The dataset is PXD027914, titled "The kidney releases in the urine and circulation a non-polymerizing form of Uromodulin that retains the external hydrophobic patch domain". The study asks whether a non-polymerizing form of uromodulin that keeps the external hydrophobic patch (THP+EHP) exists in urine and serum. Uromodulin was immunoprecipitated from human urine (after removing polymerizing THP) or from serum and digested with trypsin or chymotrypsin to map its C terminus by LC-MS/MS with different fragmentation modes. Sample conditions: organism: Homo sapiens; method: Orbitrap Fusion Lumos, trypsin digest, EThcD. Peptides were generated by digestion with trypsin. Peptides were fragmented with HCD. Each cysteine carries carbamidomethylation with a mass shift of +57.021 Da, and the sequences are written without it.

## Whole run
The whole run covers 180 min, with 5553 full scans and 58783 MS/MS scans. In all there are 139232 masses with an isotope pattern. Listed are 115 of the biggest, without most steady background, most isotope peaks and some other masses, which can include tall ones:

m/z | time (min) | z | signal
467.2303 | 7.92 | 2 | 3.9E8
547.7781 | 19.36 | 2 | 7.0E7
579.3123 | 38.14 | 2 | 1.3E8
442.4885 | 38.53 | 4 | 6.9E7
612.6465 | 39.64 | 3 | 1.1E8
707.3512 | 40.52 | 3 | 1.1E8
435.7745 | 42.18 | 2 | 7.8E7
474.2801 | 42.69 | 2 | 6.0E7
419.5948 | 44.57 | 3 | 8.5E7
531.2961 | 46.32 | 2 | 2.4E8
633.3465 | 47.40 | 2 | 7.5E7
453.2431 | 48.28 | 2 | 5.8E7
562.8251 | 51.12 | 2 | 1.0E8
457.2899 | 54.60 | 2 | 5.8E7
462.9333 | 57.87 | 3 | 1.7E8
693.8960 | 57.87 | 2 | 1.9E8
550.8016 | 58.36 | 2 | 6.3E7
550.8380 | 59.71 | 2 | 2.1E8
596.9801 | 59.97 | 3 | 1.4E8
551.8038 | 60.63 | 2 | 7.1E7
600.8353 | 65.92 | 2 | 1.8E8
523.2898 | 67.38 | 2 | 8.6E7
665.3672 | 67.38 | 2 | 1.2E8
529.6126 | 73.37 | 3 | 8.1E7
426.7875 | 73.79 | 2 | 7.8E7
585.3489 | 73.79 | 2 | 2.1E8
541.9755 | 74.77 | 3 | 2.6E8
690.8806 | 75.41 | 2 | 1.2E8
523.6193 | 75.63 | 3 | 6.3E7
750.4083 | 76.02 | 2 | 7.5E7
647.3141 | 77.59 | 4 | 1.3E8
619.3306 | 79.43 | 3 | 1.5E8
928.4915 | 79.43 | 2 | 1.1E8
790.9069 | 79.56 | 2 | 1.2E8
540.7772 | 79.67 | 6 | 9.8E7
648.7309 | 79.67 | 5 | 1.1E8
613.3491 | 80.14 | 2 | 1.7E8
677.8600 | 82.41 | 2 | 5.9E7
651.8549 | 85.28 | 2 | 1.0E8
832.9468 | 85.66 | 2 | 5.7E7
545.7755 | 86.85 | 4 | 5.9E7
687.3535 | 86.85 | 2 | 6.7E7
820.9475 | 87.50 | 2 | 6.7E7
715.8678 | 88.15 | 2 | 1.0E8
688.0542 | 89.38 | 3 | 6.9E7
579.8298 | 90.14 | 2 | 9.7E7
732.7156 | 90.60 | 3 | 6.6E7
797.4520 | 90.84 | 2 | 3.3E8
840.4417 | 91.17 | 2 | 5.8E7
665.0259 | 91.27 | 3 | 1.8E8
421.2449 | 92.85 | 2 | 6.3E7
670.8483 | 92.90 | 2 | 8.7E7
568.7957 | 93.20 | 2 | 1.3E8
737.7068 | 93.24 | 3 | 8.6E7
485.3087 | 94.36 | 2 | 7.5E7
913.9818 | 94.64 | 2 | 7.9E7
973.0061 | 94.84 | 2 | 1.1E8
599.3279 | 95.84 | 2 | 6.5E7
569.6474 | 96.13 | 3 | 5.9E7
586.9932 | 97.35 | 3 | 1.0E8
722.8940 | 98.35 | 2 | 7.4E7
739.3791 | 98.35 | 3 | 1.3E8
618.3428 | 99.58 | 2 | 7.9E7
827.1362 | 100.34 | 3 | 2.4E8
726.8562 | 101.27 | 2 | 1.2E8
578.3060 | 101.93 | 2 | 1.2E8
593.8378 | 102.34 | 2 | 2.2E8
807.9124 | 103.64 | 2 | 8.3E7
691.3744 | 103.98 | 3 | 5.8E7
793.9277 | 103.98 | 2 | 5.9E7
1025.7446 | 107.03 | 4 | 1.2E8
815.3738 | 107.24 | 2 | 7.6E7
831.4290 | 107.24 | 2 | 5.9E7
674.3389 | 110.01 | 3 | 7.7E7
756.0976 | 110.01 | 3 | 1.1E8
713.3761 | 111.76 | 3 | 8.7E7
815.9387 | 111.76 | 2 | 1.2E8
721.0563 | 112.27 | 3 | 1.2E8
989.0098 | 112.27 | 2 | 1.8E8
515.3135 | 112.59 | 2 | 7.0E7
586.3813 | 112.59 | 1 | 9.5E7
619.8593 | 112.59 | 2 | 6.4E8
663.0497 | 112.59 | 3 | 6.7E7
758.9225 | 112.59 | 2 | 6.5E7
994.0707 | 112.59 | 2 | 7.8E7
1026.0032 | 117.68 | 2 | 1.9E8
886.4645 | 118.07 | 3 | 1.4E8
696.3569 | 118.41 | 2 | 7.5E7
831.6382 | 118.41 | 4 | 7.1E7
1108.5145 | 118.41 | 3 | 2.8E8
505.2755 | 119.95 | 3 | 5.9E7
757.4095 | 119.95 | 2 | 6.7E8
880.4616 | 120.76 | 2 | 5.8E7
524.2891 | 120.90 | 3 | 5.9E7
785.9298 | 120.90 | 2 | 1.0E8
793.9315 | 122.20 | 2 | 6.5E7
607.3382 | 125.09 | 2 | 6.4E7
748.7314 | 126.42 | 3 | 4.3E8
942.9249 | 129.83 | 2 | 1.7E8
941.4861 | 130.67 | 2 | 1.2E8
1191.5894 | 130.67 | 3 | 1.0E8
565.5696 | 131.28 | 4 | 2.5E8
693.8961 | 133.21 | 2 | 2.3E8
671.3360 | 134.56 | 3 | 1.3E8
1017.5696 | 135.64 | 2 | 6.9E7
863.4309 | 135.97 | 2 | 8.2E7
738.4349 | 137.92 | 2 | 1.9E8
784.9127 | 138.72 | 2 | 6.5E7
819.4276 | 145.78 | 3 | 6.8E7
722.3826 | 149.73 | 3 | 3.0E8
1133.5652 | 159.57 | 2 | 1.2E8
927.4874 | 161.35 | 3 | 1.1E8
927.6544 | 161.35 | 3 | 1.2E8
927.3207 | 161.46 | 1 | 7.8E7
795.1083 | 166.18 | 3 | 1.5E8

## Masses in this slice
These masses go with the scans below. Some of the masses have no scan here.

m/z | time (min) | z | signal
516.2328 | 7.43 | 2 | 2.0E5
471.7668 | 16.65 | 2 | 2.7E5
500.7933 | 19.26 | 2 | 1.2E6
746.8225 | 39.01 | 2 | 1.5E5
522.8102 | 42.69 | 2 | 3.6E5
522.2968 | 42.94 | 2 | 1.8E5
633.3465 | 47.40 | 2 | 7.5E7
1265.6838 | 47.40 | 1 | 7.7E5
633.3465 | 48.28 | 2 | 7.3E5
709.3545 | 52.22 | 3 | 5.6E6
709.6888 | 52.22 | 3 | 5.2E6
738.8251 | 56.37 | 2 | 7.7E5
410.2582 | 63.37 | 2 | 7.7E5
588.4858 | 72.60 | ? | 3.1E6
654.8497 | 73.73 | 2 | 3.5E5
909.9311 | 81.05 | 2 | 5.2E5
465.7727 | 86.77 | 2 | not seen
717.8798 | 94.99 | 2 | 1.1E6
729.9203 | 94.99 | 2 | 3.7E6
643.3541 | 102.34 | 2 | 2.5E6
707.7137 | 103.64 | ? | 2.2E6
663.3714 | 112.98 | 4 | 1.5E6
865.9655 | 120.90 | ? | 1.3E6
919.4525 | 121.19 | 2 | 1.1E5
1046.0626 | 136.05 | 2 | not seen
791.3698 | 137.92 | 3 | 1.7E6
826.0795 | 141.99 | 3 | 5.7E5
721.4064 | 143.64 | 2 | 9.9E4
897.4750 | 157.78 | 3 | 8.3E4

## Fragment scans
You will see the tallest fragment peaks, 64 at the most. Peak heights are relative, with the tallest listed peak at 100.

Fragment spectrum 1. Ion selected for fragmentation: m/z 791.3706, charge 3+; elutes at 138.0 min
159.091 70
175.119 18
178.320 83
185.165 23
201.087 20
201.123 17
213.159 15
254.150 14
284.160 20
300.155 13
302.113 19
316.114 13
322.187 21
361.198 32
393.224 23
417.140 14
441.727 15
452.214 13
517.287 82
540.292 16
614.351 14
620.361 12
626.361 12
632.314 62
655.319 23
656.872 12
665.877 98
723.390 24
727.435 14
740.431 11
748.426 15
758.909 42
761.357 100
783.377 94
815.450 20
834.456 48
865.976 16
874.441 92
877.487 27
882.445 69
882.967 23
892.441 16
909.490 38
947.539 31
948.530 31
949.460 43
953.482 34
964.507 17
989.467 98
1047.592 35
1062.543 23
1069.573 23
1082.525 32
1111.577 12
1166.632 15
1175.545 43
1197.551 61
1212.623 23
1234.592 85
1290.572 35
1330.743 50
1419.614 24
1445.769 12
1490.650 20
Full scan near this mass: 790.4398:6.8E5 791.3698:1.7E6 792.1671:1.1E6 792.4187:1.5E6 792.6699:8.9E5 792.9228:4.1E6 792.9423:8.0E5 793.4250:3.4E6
Interpretation: ALHAFDQVAEDWDLEDGVWR
Est. probability: 99%
Peak identities:
159.091	imm. W
175.119	y1
201.087	internal AE
300.155	internal VAE
302.113	internal DW
316.114	internal AED
322.187	b3
361.198	y2
393.224	b4
417.140	internal DWD
441.727	b8^2
517.287	y4
540.292	b5
632.314	y5
655.319	b6
761.357	y6
783.377	b7
874.441	y7
882.445	b8
953.482	b9
989.467	y8
1082.525	b10
1175.545	y9
1197.551	b11
1290.572	y10
1419.614	y11
1490.650	y12
Further peaks fit a co-eluting peptide: KIATAEYDGLGDISTLADPSVVAHLIETHK (4+), giving b6 614.351, y6 740.431, y7 877.487, b8 892.441, y8 948.530, b9 949.460, y9 1047.592, b10 1062.543, b12 1234.592, y12 1330.743, y13 1445.769

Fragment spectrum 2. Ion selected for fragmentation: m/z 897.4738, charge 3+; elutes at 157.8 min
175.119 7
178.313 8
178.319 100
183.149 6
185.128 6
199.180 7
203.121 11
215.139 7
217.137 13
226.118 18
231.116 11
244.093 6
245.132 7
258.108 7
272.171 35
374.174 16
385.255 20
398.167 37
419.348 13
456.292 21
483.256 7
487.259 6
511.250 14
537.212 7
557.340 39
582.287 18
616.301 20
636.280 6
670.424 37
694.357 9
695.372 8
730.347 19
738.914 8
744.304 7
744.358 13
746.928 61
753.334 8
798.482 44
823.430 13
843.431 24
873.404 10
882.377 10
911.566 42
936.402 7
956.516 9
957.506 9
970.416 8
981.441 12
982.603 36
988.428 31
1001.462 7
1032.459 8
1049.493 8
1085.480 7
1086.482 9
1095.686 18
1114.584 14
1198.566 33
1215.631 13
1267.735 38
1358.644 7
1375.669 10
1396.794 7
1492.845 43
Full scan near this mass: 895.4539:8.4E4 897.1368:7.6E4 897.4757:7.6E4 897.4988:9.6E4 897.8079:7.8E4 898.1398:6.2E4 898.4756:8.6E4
Interpretation: MIELEQEDPIPQGDLALQITALPR
Est. probability: 50%
Next best: MLELEQEDPIPQGDLALQITALPR (prob. 50%)
The I/L forms fit the peaks equally well.
Peak identities, assuming the first:
175.119	y1
185.128	internal LA
215.139	internal IT
217.137	a2
226.118	internal PQ
245.132	b2
258.108	internal EQ
272.171	y2
374.174	b3
385.255	y3
398.167	internal PQGD
456.292	y4
487.259	b4
511.250	internal PQGDL
557.340	y5
582.287	internal PQGDLA
616.301	b5
670.424	y6
744.358	b6
746.928	y14^2
798.482	y7
873.404	b7
911.566	y8
970.416	b8-H2O
982.603	y9
988.428	b8
1085.480	b9
1086.482	b9 isotope
1095.686	y10
1198.566	b10
1267.735	y12
1492.845	y14

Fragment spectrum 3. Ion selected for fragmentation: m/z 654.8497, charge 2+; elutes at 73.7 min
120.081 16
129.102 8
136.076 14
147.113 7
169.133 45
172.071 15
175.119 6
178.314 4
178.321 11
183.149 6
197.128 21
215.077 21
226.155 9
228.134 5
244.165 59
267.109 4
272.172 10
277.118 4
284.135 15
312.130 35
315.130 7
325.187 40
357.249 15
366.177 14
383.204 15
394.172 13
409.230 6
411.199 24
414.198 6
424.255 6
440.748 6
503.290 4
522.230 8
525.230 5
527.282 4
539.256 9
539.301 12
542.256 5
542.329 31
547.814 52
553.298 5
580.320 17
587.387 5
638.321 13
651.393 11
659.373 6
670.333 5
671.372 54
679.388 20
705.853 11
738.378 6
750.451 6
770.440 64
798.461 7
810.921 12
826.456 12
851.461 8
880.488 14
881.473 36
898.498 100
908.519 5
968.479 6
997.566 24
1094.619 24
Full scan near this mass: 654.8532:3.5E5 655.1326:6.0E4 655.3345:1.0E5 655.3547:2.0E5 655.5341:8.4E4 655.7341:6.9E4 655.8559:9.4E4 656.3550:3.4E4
Interpretation: [Carbamyl]-GNPVQVEGQLPK
Est. probability: 85%
Peak identities:
129.102	y1-H2O
147.113	y1
169.133	internal PV-CO
197.128	internal PV
215.077	b2
226.155	y2-H2O
228.134	internal VQ
244.165	y2
284.135	a3
312.130	b3
315.130	internal EGQ
325.187	internal PVQ
357.249	y3
383.204	a4
394.172	b4-NH3
411.199	b4
414.198	internal QVEG
424.255	internal PVQV
440.748	y8-H2O^2
522.230	b5-NH3
539.256	b5
539.301	y10-NH3^2
542.329	y5
547.814	y10^2
553.298	internal PVQVE
638.321	b6
671.372	y6
770.440	y7
880.488	y8-H2O
881.473	y8-NH3
898.498	y8
997.566	y9
1094.619	y10

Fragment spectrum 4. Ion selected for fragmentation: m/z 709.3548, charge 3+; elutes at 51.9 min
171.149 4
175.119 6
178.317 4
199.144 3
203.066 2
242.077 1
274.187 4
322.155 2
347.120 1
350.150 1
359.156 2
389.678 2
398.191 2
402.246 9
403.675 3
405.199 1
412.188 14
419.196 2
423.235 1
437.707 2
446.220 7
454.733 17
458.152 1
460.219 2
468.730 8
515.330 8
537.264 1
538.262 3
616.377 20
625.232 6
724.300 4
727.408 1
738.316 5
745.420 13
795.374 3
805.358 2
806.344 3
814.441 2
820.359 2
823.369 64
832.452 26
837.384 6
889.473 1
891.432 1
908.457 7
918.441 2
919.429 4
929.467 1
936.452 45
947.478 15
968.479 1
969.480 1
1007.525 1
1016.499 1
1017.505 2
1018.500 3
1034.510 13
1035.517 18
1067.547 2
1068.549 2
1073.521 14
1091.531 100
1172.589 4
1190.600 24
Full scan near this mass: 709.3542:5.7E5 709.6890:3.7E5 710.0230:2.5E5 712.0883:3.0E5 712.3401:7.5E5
Interpretation: VVSHDGNNLVGSDSETLQVR
Est. probability: 50%
Next best: VVSHDGNNLVGSDSETIQVR (prob. 50%)
The I/L forms fit the peaks equally well.
Peak identities, assuming the first:
171.149	a2
175.119	y1
199.144	b2
203.066	internal SD
274.187	y2
347.120	internal GSDS
359.156	internal VGSD
402.246	y3
403.675	b8-NH3^2
412.188	b8^2
423.235	b4
460.219	b9-NH3^2
468.730	b9^2
515.330	y4
537.264	y10-H2O^2
538.262	b5
616.377	y5
727.408	y6-H2O
745.420	y6
795.374	a8
805.358	b8-H2O
806.344	b8-NH3
814.441	y7-H2O
823.369	b8
832.452	y7
908.457	a9
918.441	b9-H2O
919.429	b9-NH3
929.467	y8-H2O
936.452	b9
947.478	y8
1007.525	a10
1016.499	y9-H2O
1017.505	b10-H2O
1018.500	b10-NH3
1034.510	y9
1035.517	b10
1073.521	y10-H2O
1091.531	y10
1172.589	y11-H2O
1190.600	y11

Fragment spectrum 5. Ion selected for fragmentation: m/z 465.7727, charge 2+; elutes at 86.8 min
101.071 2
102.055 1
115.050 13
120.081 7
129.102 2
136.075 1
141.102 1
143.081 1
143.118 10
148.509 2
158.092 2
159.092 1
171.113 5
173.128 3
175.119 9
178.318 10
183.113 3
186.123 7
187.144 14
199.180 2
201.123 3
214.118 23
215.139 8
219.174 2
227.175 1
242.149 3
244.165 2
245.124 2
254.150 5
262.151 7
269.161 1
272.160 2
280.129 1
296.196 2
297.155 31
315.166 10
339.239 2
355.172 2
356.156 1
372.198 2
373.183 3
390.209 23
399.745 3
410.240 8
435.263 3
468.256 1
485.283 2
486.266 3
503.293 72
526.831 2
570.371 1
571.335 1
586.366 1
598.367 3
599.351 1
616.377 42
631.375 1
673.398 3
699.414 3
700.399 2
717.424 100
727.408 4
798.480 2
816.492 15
Interpretation: [Carbamyl]-AVTLLQSR
Est. probability: 90%
Peak identities:
101.071	imm. Q
115.050	b1
158.092	y1-NH3
173.128	internal VT-CO
175.119	y1
183.113	internal VT-H2O
186.123	a2
187.144	internal TL-CO
199.180	internal LL-CO
201.123	internal VT
214.118	b2
215.139	internal TL
227.175	internal LL
242.149	internal LQ
245.124	y2-NH3
262.151	y2
297.155	b3-H2O
315.166	b3
372.198	y3-H2O
373.183	y3-NH3
390.209	y3
399.745	y7-H2O^2
410.240	b4-H2O
485.283	y4-H2O
486.266	y4-NH3
503.293	y4
598.367	y5-H2O
599.351	y5-NH3
616.377	y5
699.414	y6-H2O
700.399	y6-NH3
717.424	y6
798.480	y7-H2O
816.492	y7

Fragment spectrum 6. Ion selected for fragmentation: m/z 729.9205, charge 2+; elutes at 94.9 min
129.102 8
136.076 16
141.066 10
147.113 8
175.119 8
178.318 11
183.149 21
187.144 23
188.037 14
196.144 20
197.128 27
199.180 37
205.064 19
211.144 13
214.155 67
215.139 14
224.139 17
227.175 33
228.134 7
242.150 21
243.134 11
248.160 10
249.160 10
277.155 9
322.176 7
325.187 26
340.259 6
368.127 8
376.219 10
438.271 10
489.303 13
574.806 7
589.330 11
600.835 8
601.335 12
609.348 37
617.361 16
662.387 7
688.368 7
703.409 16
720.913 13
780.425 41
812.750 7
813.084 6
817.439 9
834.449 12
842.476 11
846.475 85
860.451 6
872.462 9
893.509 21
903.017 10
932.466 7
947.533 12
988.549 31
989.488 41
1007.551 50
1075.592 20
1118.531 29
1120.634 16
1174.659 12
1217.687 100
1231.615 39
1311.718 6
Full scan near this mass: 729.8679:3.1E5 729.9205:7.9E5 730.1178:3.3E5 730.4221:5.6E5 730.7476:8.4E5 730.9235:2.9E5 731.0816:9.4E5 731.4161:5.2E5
Interpretation: QLPINLYQIQTK
Est. probability: 50%
Next best: QLPLNLYQIQTK (prob. 50%)
The I/L forms fit the peaks equally well.
Peak identities, assuming the first:
129.102	y1-H2O
136.076	imm. Y
147.113	y1
214.155	a2
224.139	b2-H2O
242.150	b2
248.160	y2
322.176	b3-NH3
325.187	internal PIN
376.219	y3
438.271	internal LPIN
489.303	y4
600.835	y10-NH3^2
601.335	internal PINLY
609.348	y10^2
617.361	y5
662.387	b6-NH3
720.913	parent-H2O^2
780.425	y6
842.476	b7
893.509	y7
1007.551	y8
1120.634	y9
1217.687	y10
Further peaks fit a co-eluting peptide: IILEGDEVSDVIR (2+), giving y1 175.119, b2 227.175, b3 340.259, y5 589.330, y7 817.439, y8 932.466, y9 989.488, y10 1118.531, y11 1231.615

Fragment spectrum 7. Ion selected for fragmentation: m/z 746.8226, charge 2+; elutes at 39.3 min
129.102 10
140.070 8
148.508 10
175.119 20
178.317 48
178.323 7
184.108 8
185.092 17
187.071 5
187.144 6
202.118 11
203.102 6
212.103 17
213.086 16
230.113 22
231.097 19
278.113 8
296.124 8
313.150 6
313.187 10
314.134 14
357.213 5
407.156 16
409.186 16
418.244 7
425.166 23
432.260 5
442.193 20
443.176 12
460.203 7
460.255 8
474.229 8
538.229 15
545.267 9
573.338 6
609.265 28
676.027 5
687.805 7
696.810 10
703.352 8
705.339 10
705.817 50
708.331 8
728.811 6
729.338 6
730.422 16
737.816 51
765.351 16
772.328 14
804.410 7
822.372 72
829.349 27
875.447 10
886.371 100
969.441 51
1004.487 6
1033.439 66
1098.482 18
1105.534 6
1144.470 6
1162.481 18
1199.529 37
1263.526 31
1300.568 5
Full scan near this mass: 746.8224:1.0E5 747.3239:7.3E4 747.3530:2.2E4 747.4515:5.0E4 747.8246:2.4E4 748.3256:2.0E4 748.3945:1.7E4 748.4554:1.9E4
Interpretation: QTTEFGGYAESM[Oxidation]R
Est. probability: 99%
Peak identities:
175.119	y1
185.092	internal TT-H2O
202.118	a2
203.102	internal TT
212.103	b2-H2O
213.086	b2-NH3
230.113	b2
231.097	internal TE
278.113	internal GGY
313.150	b3-H2O
314.134	b3-NH3
409.186	y3
442.193	b4-H2O
443.176	b4-NH3
460.203	b4
474.229	y4-CH4SO
538.229	y4
545.267	y5-CH4SO
609.265	y5
708.331	y6-CH4SO
737.816	parent-H2O^2
765.351	y7-CH4SO
772.328	y6
822.372	y8-CH4SO
829.349	y7
886.371	y8
969.441	y9-CH4SO
1033.439	y9
1098.482	y10-CH4SO
1144.470	y10-H2O
1162.481	y10
1199.529	y11-CH4SO
1263.526	y11

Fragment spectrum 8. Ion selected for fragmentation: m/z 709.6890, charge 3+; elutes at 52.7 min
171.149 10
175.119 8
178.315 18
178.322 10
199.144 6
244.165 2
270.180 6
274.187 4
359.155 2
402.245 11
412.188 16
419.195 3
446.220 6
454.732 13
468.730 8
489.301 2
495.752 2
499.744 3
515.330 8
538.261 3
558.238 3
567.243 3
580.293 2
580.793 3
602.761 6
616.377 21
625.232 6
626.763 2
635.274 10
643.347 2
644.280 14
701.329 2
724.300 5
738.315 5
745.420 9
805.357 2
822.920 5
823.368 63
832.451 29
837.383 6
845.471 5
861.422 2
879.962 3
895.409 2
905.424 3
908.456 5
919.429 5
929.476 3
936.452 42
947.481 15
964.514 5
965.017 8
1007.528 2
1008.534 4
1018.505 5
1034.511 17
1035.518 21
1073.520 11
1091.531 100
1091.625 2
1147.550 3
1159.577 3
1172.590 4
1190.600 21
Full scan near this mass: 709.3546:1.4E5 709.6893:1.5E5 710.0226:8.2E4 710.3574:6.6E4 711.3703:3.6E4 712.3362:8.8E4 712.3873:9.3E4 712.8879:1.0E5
Interpretation: VVSHDGNNLVGSDSETIQVR picked at isotope +1
Est. probability: 95%
Peak identities:
171.149	a2
175.119	y1
199.144	b2
270.180	internal LVG
274.187	y2
359.155	internal VGSD
402.245	y3
412.188	b8^2
468.730	b9^2
515.330	y4
538.261	b5
616.377	y5
745.420	y6
805.357	b8-H2O
823.368	b8
832.451	y7
908.456	a9
919.429	b9-NH3
929.476	y8-H2O
936.452	b9
947.481	y8
1007.528	a10
1008.534	a10 isotope
1034.511	y9
1035.518	b10
1073.520	y10-H2O
1091.531	y10
1172.590	y11-H2O
1190.600	y11

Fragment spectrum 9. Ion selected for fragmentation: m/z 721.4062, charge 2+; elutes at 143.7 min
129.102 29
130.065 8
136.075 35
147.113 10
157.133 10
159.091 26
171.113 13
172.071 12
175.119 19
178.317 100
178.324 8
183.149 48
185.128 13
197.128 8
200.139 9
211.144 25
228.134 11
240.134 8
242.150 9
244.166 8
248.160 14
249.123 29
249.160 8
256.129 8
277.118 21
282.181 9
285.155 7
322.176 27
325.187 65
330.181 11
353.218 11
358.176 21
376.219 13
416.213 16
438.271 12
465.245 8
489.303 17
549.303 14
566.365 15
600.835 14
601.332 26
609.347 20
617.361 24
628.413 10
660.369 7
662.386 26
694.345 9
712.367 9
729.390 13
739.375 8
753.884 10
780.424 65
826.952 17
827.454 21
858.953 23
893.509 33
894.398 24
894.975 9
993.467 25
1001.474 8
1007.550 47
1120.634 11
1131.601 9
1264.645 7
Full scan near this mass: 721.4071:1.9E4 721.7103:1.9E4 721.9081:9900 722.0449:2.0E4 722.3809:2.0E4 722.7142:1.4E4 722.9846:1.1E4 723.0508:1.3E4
Interpretation: [Gln->pyro-Glu]-QLPINLYQIQTK
Est. probability: 50%
Next best: [Gln->pyro-Glu]-QLPLNLYQIQTK (prob. 50%)
The I/L forms fit the peaks equally well.
Peak identities, assuming the first:
129.102	y1-H2O
136.075	imm. Y
147.113	y1
197.128	a2
248.160	y2
322.176	b3
325.187	internal PIN
376.219	y3
438.271	internal LPIN
489.303	y4
549.303	b5
600.835	y10-NH3^2
601.332	internal PINLY
609.347	y10^2
617.361	y5
662.386	b6
729.390	internal PINLYQ
780.424	y6
893.509	y7
1007.550	y8
1120.634	y9

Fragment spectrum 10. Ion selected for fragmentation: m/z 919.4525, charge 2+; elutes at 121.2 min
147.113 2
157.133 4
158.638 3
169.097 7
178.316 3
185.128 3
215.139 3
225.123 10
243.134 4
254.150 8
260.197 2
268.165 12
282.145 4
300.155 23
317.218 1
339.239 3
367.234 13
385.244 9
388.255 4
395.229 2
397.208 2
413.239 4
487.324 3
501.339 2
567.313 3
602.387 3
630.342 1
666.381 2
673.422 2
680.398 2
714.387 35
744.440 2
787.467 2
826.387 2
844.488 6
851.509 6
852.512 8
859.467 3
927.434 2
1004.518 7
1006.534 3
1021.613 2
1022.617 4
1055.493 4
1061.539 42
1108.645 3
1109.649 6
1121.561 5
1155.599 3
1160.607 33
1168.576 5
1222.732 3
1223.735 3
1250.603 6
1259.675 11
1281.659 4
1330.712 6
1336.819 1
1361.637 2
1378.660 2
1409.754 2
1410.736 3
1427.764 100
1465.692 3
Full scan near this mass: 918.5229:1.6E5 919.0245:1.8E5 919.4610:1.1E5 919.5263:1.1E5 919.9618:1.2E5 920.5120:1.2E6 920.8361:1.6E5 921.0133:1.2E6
Interpretation: AISTSQEDFDAWVAAVK
Est. probability: 90%
Peak identities:
147.113	y1
157.133	a2
185.128	b2
254.150	b3-H2O
317.218	y3
388.255	y4
487.324	y5
744.440	y7
859.467	y8
1006.534	y9
1121.561	y10
1250.603	y11
1361.637	y12-NH3
1378.660	y12
1465.692	y13

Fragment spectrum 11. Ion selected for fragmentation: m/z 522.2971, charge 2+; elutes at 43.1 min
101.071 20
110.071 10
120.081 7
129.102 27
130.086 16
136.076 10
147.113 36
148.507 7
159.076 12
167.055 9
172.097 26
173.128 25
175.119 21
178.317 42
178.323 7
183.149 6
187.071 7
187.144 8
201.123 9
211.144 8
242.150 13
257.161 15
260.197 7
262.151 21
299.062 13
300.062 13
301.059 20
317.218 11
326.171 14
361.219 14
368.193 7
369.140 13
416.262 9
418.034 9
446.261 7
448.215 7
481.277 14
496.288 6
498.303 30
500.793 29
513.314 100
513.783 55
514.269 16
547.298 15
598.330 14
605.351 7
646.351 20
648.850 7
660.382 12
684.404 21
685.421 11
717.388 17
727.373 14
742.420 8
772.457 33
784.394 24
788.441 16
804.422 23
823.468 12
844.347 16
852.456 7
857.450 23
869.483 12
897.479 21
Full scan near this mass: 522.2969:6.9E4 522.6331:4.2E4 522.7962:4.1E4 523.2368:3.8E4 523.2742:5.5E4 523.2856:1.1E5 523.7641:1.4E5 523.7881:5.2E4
Interpretation: [Carbamyl]-RLGVEEGLK
Est. probability: 45%
Next best: [Carbamyl]-RLGVEEGIK (prob. 15%)
The I/L forms fit the peaks equally well.
Peak identities, assuming the first:
129.102	y1-H2O
130.086	y1-NH3
147.113	y1
260.197	y2
317.218	y3
446.261	y4
513.783	parent-NH3^2
598.330	b5
727.373	b6
784.394	b7
869.483	a8
897.479	b8

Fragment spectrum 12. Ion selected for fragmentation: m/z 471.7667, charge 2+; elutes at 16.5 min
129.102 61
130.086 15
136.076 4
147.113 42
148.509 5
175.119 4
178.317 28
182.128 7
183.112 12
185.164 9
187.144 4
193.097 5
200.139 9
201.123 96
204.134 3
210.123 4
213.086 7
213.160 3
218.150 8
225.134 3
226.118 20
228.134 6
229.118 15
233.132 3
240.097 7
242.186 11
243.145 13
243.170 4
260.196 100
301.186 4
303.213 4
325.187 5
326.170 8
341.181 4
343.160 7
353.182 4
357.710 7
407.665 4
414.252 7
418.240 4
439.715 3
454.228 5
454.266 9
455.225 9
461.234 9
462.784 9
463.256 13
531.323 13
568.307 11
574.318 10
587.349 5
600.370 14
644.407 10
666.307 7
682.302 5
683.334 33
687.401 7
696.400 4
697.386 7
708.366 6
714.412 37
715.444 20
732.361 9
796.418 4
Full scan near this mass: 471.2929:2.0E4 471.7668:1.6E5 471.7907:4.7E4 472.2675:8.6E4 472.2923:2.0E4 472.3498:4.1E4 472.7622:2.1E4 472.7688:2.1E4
Interpretation: DLNKPDLK
Est. probability: 90%
Peak identities:
129.102	y1-H2O
130.086	y1-NH3
147.113	y1
200.139	internal LN-CO
201.123	a2
213.086	internal PD
228.134	internal LN
229.118	b2
242.186	y2-H2O
243.145	internal NK
243.170	y2-NH3
260.196	y2
326.170	internal PDL
341.181	internal KPD
343.160	b3
357.710	y6^2
414.252	y7^2
454.228	b4-NH3
454.266	y4-H2O
455.225	internal NKPD
463.256	parent-NH3^2
568.307	b5
600.370	y5
666.307	b6-NH3
683.334	b6
696.400	y6-H2O
697.386	y6-NH3
714.412	y6
796.418	b7

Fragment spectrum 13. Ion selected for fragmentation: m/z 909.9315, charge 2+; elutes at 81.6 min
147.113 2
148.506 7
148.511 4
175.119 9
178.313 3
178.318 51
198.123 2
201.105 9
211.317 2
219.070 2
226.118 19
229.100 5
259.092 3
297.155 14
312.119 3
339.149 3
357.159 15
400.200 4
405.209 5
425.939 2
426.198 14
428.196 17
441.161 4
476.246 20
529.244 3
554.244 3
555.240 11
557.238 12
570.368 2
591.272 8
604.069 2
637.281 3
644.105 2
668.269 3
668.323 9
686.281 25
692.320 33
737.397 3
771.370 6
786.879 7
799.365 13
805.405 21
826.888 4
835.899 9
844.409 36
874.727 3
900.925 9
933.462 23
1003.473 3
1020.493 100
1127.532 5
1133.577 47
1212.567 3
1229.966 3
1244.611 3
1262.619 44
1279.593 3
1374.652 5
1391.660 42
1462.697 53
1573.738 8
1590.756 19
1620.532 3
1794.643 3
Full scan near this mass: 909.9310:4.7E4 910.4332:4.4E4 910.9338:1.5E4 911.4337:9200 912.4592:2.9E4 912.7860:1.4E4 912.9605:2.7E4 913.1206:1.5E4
Interpretation: MPQAEEISQITDATER
Est. probability: 99%
Peak identities:
175.119	y1
198.123	internal PQ-CO
201.105	a2
226.118	internal PQ
229.100	b2
259.092	internal EE
297.155	internal PQA
339.149	b3-H2O
357.159	b3
400.200	a4
405.209	y3
426.198	internal PQAE
428.196	b4
476.246	y4
529.244	a5
555.240	internal PQAEE
557.238	b5
591.272	y5
668.269	b6-H2O
668.323	internal PQAEEI
686.281	b6
692.320	y6
771.370	a7
786.879	y14-H2O^2
799.365	b7
805.405	y7
835.899	y15-NH3^2
844.409	y15^2
900.925	parent-H2O^2
933.462	y8
1003.473	y9-NH3
1020.493	y9
1127.532	b10
1133.577	y10
1244.611	y11-H2O
1262.619	y11
1391.660	y12
1462.697	y13
1573.738	y14-NH3
1590.756	y14

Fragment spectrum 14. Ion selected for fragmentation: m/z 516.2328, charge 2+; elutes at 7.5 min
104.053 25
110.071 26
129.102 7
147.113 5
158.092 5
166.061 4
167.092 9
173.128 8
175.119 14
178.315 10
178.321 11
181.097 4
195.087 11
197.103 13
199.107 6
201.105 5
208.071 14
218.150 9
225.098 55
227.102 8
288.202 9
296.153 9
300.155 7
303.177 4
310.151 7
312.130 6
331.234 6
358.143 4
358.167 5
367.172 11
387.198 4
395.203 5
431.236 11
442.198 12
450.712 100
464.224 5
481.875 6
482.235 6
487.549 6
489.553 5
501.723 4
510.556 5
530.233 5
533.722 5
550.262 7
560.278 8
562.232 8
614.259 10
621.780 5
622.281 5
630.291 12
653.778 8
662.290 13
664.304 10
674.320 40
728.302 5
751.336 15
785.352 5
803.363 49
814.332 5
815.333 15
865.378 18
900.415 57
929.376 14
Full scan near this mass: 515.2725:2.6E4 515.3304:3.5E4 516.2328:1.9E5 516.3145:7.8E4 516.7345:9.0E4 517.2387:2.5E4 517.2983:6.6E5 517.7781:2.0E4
Interpretation: MPENEQQR
Est. probability: 99%
Peak identities:
104.053	imm. M
158.092	y1-NH3
175.119	y1
199.107	internal PE-CO
201.105	a2
227.102	internal PE
303.177	y2
358.143	b3
431.236	y3
442.198	y7-NH3^2
450.712	y7^2
560.278	y4
674.320	y5
785.352	y6-H2O
803.363	y6
900.415	y7

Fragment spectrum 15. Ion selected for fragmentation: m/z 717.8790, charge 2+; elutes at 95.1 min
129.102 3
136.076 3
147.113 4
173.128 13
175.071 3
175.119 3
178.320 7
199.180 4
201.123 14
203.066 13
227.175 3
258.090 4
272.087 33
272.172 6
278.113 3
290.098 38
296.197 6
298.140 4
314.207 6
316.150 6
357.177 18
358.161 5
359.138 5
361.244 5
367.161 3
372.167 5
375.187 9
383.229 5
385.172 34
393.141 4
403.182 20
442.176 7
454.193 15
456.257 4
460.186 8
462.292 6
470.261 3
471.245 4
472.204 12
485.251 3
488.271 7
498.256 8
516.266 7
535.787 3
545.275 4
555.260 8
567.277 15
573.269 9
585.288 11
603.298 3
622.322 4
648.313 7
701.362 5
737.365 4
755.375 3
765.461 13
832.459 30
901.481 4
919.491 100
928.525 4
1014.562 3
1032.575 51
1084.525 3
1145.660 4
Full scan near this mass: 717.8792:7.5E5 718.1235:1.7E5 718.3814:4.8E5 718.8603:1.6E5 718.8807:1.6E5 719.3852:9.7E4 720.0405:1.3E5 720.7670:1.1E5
Interpretation: SDSLLSIPCTTIK
Est. probability: 99%
Peak identities:
129.102	y1-H2O
147.113	y1
173.128	internal SL-CO
175.071	a2
199.180	internal LL-CO
201.123	internal SL
203.066	b2
227.175	internal LL
258.090	internal PC
272.087	b3-H2O
290.098	b3
296.197	internal SLL-H2O
298.140	internal DSL-H2O
314.207	internal SLL
316.150	internal DSL
359.138	internal PCT
361.244	y3
375.187	a4
385.172	b4-H2O
403.182	b4
460.186	internal PCTT
462.292	y4
488.271	a5
498.256	b5-H2O
516.266	b5
573.269	internal PCTTI
585.288	b6-H2O
603.298	b6
622.322	y5
701.362	y6-H2O
832.459	y7
901.481	y8-H2O
919.491	y8
1014.562	y9-H2O
1032.575	y9
1145.660	y10

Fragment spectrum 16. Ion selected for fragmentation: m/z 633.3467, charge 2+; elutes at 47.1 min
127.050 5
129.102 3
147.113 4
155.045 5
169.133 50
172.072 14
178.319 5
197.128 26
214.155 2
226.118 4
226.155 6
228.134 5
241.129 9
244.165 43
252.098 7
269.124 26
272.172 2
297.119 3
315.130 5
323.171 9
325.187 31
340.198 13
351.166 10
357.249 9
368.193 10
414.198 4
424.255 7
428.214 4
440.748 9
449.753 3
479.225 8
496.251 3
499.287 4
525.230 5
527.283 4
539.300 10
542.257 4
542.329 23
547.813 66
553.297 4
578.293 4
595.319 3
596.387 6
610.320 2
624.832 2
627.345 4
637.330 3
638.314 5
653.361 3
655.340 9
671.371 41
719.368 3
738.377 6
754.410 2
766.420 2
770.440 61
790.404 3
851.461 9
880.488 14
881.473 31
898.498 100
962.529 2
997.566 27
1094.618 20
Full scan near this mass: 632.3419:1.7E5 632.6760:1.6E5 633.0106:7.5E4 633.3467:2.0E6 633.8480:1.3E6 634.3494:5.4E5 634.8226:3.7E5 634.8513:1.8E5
Compared with scan 3, the neutral mass is about 43.01 Da lighter. Recurring here: that scan's y3, y5, y6, y7, y8, y9, y10 and y10^2. Moved by the same mass: that scan's b2 to 172.072, b3 to 269.124, b4 to 368.193, b5 to 496.251, b6 to 595.319.
Interpretation: GNPVQVEGQLPK
Est. probability: 99%
Peak identities:
129.102	y1-H2O
147.113	y1
155.045	b2-NH3
169.133	internal PV-CO
172.072	b2
197.128	internal PV
226.155	y2-H2O
228.134	internal VQ
241.129	a3
244.165	y2
252.098	b3-NH3
269.124	b3
297.119	internal EGQ-H2O
315.130	internal EGQ
325.187	internal PVQ
340.198	a4
351.166	b4-NH3
357.249	y3
368.193	b4
414.198	internal QVEG
424.255	internal PVQV
428.214	internal EGQL
440.748	y8-H2O^2
449.753	y8^2
479.225	b5-NH3
496.251	b5
499.287	y9^2
539.300	y10-NH3^2
542.329	y5
547.813	y10^2
553.297	internal PVQVE
578.293	b6-NH3
595.319	b6
610.320	internal PVQVEG
624.832	parent-NH3^2
653.361	y6-H2O
671.371	y6
770.440	y7
880.488	y8-H2O
881.473	y8-NH3
898.498	y8
997.566	y9
1094.618	y10

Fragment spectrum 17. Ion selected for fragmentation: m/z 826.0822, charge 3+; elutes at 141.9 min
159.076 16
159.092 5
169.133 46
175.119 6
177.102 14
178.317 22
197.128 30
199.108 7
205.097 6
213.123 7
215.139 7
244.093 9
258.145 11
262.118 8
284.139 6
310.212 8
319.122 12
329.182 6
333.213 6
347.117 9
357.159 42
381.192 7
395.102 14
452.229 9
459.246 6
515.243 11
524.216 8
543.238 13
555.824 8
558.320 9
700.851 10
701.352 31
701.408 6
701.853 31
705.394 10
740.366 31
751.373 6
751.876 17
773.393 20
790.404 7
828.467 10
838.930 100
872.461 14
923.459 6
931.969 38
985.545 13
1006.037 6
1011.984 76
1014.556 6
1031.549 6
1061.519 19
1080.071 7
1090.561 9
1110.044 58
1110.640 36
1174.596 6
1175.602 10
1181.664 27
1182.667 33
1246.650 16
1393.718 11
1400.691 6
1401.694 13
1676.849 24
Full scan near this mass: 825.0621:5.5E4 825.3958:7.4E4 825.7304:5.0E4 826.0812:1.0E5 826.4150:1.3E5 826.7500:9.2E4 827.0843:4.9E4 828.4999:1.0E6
Interpretation: TGVPVCWPWFGVFDRNPQSVK
Est. probability: 99%
Peak identities:
159.076	b2
159.092	imm. W
258.145	b3
333.213	y3
357.159	internal PVC
543.238	internal PVCW
558.320	y5
740.366	y18^3
790.404	y13^2
828.467	y7
838.930	y14^2
923.459	y15-NH3^2
931.969	y15^2
1011.984	y16^2
1061.519	y17^2
1090.561	y9
1110.044	y18^2
1246.650	y11
1393.718	y12
1676.849	y14
Further peaks fit a co-eluting peptide: ADGLYNNNCSLAPVLVFLNDHK (3+), giving b3 244.093, y6 773.393, y7 872.461, y8 985.545, y10 1181.664

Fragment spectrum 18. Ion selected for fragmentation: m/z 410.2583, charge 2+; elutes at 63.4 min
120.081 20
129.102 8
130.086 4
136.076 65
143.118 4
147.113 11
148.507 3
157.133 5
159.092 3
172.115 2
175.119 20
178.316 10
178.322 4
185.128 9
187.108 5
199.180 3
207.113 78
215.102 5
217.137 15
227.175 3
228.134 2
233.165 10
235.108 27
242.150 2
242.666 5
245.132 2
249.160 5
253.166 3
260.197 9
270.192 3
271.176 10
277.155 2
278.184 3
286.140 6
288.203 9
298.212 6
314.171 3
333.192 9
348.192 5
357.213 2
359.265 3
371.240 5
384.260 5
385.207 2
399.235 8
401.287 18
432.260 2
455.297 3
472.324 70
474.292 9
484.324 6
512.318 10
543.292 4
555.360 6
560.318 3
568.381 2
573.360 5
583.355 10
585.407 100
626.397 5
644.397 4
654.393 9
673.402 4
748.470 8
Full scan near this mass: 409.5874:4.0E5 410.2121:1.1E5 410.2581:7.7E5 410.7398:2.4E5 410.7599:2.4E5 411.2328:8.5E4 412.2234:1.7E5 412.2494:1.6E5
Interpretation: AYLALIR
Est. probability: 95%
Next best: AYIALIR (prob. 5%)
The I/L forms fit the peaks equally well.
Peak identities, assuming the first:
136.076	imm. Y
157.133	internal LA-CO
175.119	y1
185.128	internal LA
199.180	internal LI-CO
207.113	a2
227.175	internal LI
235.108	b2
249.160	internal YL-CO
270.192	y2-H2O
271.176	y2-NH3
277.155	internal YL
288.203	y2
298.212	internal LAL
348.192	b3
384.260	y3-NH3
401.287	y3
455.297	y4-NH3
472.324	y4
568.381	y5-NH3
585.407	y5
748.470	y6

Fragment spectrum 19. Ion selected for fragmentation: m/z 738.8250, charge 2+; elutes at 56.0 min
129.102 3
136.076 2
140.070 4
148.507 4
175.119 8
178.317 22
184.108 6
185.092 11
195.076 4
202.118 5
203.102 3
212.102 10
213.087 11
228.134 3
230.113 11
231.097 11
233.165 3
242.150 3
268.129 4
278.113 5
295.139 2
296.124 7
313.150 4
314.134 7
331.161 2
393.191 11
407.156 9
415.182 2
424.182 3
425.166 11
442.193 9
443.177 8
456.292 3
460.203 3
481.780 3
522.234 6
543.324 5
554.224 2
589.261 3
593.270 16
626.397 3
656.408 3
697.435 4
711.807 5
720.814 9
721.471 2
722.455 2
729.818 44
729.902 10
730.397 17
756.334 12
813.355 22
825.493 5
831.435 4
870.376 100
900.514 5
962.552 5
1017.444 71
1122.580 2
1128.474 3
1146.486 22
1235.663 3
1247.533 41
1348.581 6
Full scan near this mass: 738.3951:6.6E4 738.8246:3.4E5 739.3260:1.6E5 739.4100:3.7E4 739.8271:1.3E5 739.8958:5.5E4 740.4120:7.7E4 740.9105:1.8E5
Relative to scan 7, the neutral mass is about 16.00 Da lighter. Recurring here: scan 7's b2, b4 and y1. Moved by the same mass: scan 7's y3 to 393.191, y4 to 522.234, y5 to 593.270, y6 to 756.334, y7 to 813.355.
Interpretation: QTTEFGGYAESMR
Est. probability: 99%
Peak identities:
136.076	imm. Y
175.119	y1
185.092	internal TT-H2O
202.118	a2
203.102	internal TT
212.102	b2-H2O
213.087	b2-NH3
230.113	b2
231.097	internal TE
278.113	internal GGY
313.150	b3-H2O
314.134	b3-NH3
331.161	b3
393.191	y3
442.193	b4-H2O
443.177	b4-NH3
460.203	b4
522.234	y4
589.261	b5-H2O
593.270	y5
729.818	parent-H2O^2
756.334	y6
813.355	y7
870.376	y8
1017.444	y9
1128.474	y10-H2O
1146.486	y10
1247.533	y11
1348.581	y12

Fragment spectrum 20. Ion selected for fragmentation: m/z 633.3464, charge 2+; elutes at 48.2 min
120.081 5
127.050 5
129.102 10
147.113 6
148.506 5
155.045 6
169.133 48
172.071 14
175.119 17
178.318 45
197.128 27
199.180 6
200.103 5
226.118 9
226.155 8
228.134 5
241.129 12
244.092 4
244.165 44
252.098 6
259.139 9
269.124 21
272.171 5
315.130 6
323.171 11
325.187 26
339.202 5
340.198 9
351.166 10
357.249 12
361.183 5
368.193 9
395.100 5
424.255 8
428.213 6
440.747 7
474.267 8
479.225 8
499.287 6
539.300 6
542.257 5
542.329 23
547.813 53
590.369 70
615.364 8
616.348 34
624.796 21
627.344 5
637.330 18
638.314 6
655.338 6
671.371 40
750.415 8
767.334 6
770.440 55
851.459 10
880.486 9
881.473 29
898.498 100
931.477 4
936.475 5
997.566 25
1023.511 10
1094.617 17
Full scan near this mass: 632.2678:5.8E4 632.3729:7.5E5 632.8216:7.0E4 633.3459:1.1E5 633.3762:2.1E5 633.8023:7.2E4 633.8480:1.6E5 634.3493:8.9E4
The same precursor as scan 16. The peaks in common include that scan's y5, y6, y7, y8, y9, y9^2, y10 and y10^2.
Interpretation: GNPVQVEGQLPK
Est. probability: 99%
Peak identities:
129.102	y1-H2O
147.113	y1
155.045	b2-NH3
169.133	internal PV-CO
172.071	b2
197.128	internal PV
226.155	y2-H2O
228.134	internal VQ
241.129	a3
244.165	y2
252.098	b3-NH3
269.124	b3
315.130	internal EGQ
325.187	internal PVQ
339.202	internal QLP
340.198	a4
351.166	b4-NH3
357.249	y3
368.193	b4
424.255	internal PVQV
428.213	internal EGQL
440.747	y8-H2O^2
479.225	b5-NH3
499.287	y9^2
539.300	y10-NH3^2
542.329	y5
547.813	y10^2
671.371	y6
770.440	y7
880.486	y8-H2O
881.473	y8-NH3
898.498	y8
997.566	y9
1094.617	y10

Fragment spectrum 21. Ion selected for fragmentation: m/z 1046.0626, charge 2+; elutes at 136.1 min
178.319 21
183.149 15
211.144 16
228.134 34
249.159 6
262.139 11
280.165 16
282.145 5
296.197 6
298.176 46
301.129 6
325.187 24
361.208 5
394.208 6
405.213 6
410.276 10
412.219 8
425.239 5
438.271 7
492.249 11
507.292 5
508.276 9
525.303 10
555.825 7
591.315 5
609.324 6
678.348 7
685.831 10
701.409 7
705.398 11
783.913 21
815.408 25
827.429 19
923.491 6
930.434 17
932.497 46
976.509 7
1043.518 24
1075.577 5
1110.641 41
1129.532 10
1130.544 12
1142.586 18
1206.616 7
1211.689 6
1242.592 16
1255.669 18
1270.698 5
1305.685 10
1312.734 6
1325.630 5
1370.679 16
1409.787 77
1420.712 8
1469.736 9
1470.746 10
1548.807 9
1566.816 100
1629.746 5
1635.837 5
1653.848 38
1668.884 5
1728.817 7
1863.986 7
Interpretation: INPLSPVDLVIDHSVMVDK
Est. probability: 99%
Peak identities:
183.149	internal PL-CO
211.144	internal PL
228.134	b2
262.139	y2
280.165	internal PLS-H2O
298.176	internal PLS
325.187	b3
361.208	y3
410.276	a4
412.219	internal NPLS
425.239	internal PVDL
438.271	b4
492.249	y4
507.292	b5-H2O
508.276	b5-NH3
525.303	b5
591.315	y5
609.324	internal PLSPVD
678.348	y6
783.913	y14^2
815.408	y7
827.429	y15^2
923.491	y17-H2O^2
930.434	y8
932.497	y17^2
1043.518	y9
1142.586	y10
1255.669	y11
1548.807	y14-H2O
1566.816	y14
1635.837	y15-H2O
1653.848	y15
1863.986	y17
Further peaks fit a co-eluting peptide: YLQLCAEHNIQVCVPTTPAQIYHLLR (3+), giving b3 405.213, y5 701.409, y9 1110.641, y10 1211.689, b10 1242.592, y11 1312.734, y12 1409.787, b13 1629.746, y14 1668.884, b14 1728.817

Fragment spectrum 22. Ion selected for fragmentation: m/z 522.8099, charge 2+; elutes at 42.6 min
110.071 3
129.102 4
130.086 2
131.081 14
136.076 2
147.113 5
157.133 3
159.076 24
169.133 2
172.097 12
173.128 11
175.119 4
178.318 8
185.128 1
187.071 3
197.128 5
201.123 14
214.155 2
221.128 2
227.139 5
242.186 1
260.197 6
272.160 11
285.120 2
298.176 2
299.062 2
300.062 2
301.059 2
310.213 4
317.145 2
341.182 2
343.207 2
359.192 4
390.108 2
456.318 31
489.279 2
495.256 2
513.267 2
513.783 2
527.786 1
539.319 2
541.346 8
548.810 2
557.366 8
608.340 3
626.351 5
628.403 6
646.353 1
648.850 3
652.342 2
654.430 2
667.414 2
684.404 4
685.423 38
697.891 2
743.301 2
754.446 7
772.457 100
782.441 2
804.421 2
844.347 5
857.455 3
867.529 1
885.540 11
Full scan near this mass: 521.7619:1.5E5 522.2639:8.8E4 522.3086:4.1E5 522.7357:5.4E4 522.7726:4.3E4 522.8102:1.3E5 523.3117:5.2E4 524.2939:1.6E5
Interpretation: unknown
Some peaks fit a peptide that may have been co-isolated: SAISGATPVLK (2+), giving y1 147.113, b2 159.076, y2 260.197, b3 272.160, b4 359.192, y4 456.318, y5 557.366, y6 628.403, y7 685.423, y8 772.457, y9 885.540

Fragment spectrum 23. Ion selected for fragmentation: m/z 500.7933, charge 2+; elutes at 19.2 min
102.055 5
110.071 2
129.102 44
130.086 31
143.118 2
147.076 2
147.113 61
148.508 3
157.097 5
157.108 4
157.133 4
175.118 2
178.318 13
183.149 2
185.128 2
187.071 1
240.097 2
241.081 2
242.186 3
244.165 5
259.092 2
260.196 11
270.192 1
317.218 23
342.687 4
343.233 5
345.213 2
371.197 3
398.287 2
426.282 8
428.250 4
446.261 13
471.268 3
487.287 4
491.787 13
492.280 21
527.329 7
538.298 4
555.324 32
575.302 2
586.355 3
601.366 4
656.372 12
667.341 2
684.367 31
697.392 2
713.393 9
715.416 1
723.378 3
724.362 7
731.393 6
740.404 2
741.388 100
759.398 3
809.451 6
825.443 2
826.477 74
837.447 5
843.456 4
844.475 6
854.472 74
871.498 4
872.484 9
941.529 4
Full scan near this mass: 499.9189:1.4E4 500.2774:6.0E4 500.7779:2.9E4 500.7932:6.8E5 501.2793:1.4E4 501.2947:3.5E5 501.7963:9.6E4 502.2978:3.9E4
Interpretation: RLGVEEGLK
Est. probability: 50%
Next best: RLGVEEGIK (prob. 50%)
The I/L forms fit the peaks equally well.
Peak identities, assuming the first:
102.055	imm. E
129.102	y1-H2O
130.086	y1-NH3
147.113	y1
157.097	internal GV
187.071	internal EG
241.081	internal EE-H2O
242.186	y2-H2O
259.092	internal EE
260.196	y2
270.192	b2
317.218	y3
342.687	b6^2
371.197	b7^2
398.287	a4
426.282	b4
428.250	y4-H2O
446.261	y4
491.787	parent-H2O^2
492.280	parent-NH3^2
527.329	a5
538.298	b5-NH3
555.324	b5
575.302	y5
656.372	a6
667.341	b6-NH3
684.367	b6
713.393	a7
723.378	b7-H2O
724.362	b7-NH3
731.393	y7
741.388	b7
826.477	a8
837.447	b8-NH3
844.475	y8
854.472	b8

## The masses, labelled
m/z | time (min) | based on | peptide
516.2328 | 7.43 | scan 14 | MPENEQQR
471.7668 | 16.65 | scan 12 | DLNKPDLK
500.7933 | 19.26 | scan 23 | RLGVEEGLK (I or L uncertain)
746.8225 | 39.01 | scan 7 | QTTEFGGYAESM[Oxidation]R
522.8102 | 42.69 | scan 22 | not assigned
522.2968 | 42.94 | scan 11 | [Carbamyl]-RLGVEEGLK (only a guess)
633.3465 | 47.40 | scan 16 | GNPVQVEGQLPK
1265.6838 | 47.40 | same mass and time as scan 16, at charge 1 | GNPVQVEGQLPK
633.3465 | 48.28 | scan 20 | GNPVQVEGQLPK
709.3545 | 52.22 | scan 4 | VVSHDGNNLVGSDSETLQVR (I or L uncertain)
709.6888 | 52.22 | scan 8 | VVSHDGNNLVGSDSETIQVR picked at isotope +1
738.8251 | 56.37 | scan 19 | QTTEFGGYAESMR
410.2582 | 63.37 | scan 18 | AYLALIR
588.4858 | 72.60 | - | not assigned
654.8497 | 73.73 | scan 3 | [Carbamyl]-GNPVQVEGQLPK
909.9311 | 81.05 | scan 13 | MPQAEEISQITDATER
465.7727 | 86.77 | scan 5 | [Carbamyl]-AVTLLQSR
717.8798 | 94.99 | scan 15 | SDSLLSIPCTTIK
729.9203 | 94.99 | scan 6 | QLPINLYQIQTK (I or L uncertain)
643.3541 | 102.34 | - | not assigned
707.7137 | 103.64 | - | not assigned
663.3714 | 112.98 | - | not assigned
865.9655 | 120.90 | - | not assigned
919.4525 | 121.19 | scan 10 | AISTSQEDFDAWVAAVK
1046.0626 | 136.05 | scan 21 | INPLSPVDLVIDHSVMVDK
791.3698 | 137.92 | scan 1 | ALHAFDQVAEDWDLEDGVWR
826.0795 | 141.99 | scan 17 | TGVPVCWPWFGVFDRNPQSVK
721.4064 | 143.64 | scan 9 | [Gln->pyro-Glu]-QLPINLYQIQTK (I or L uncertain)
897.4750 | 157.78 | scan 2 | MIELEQEDPIPQGDLALQITALPR (I or L uncertain)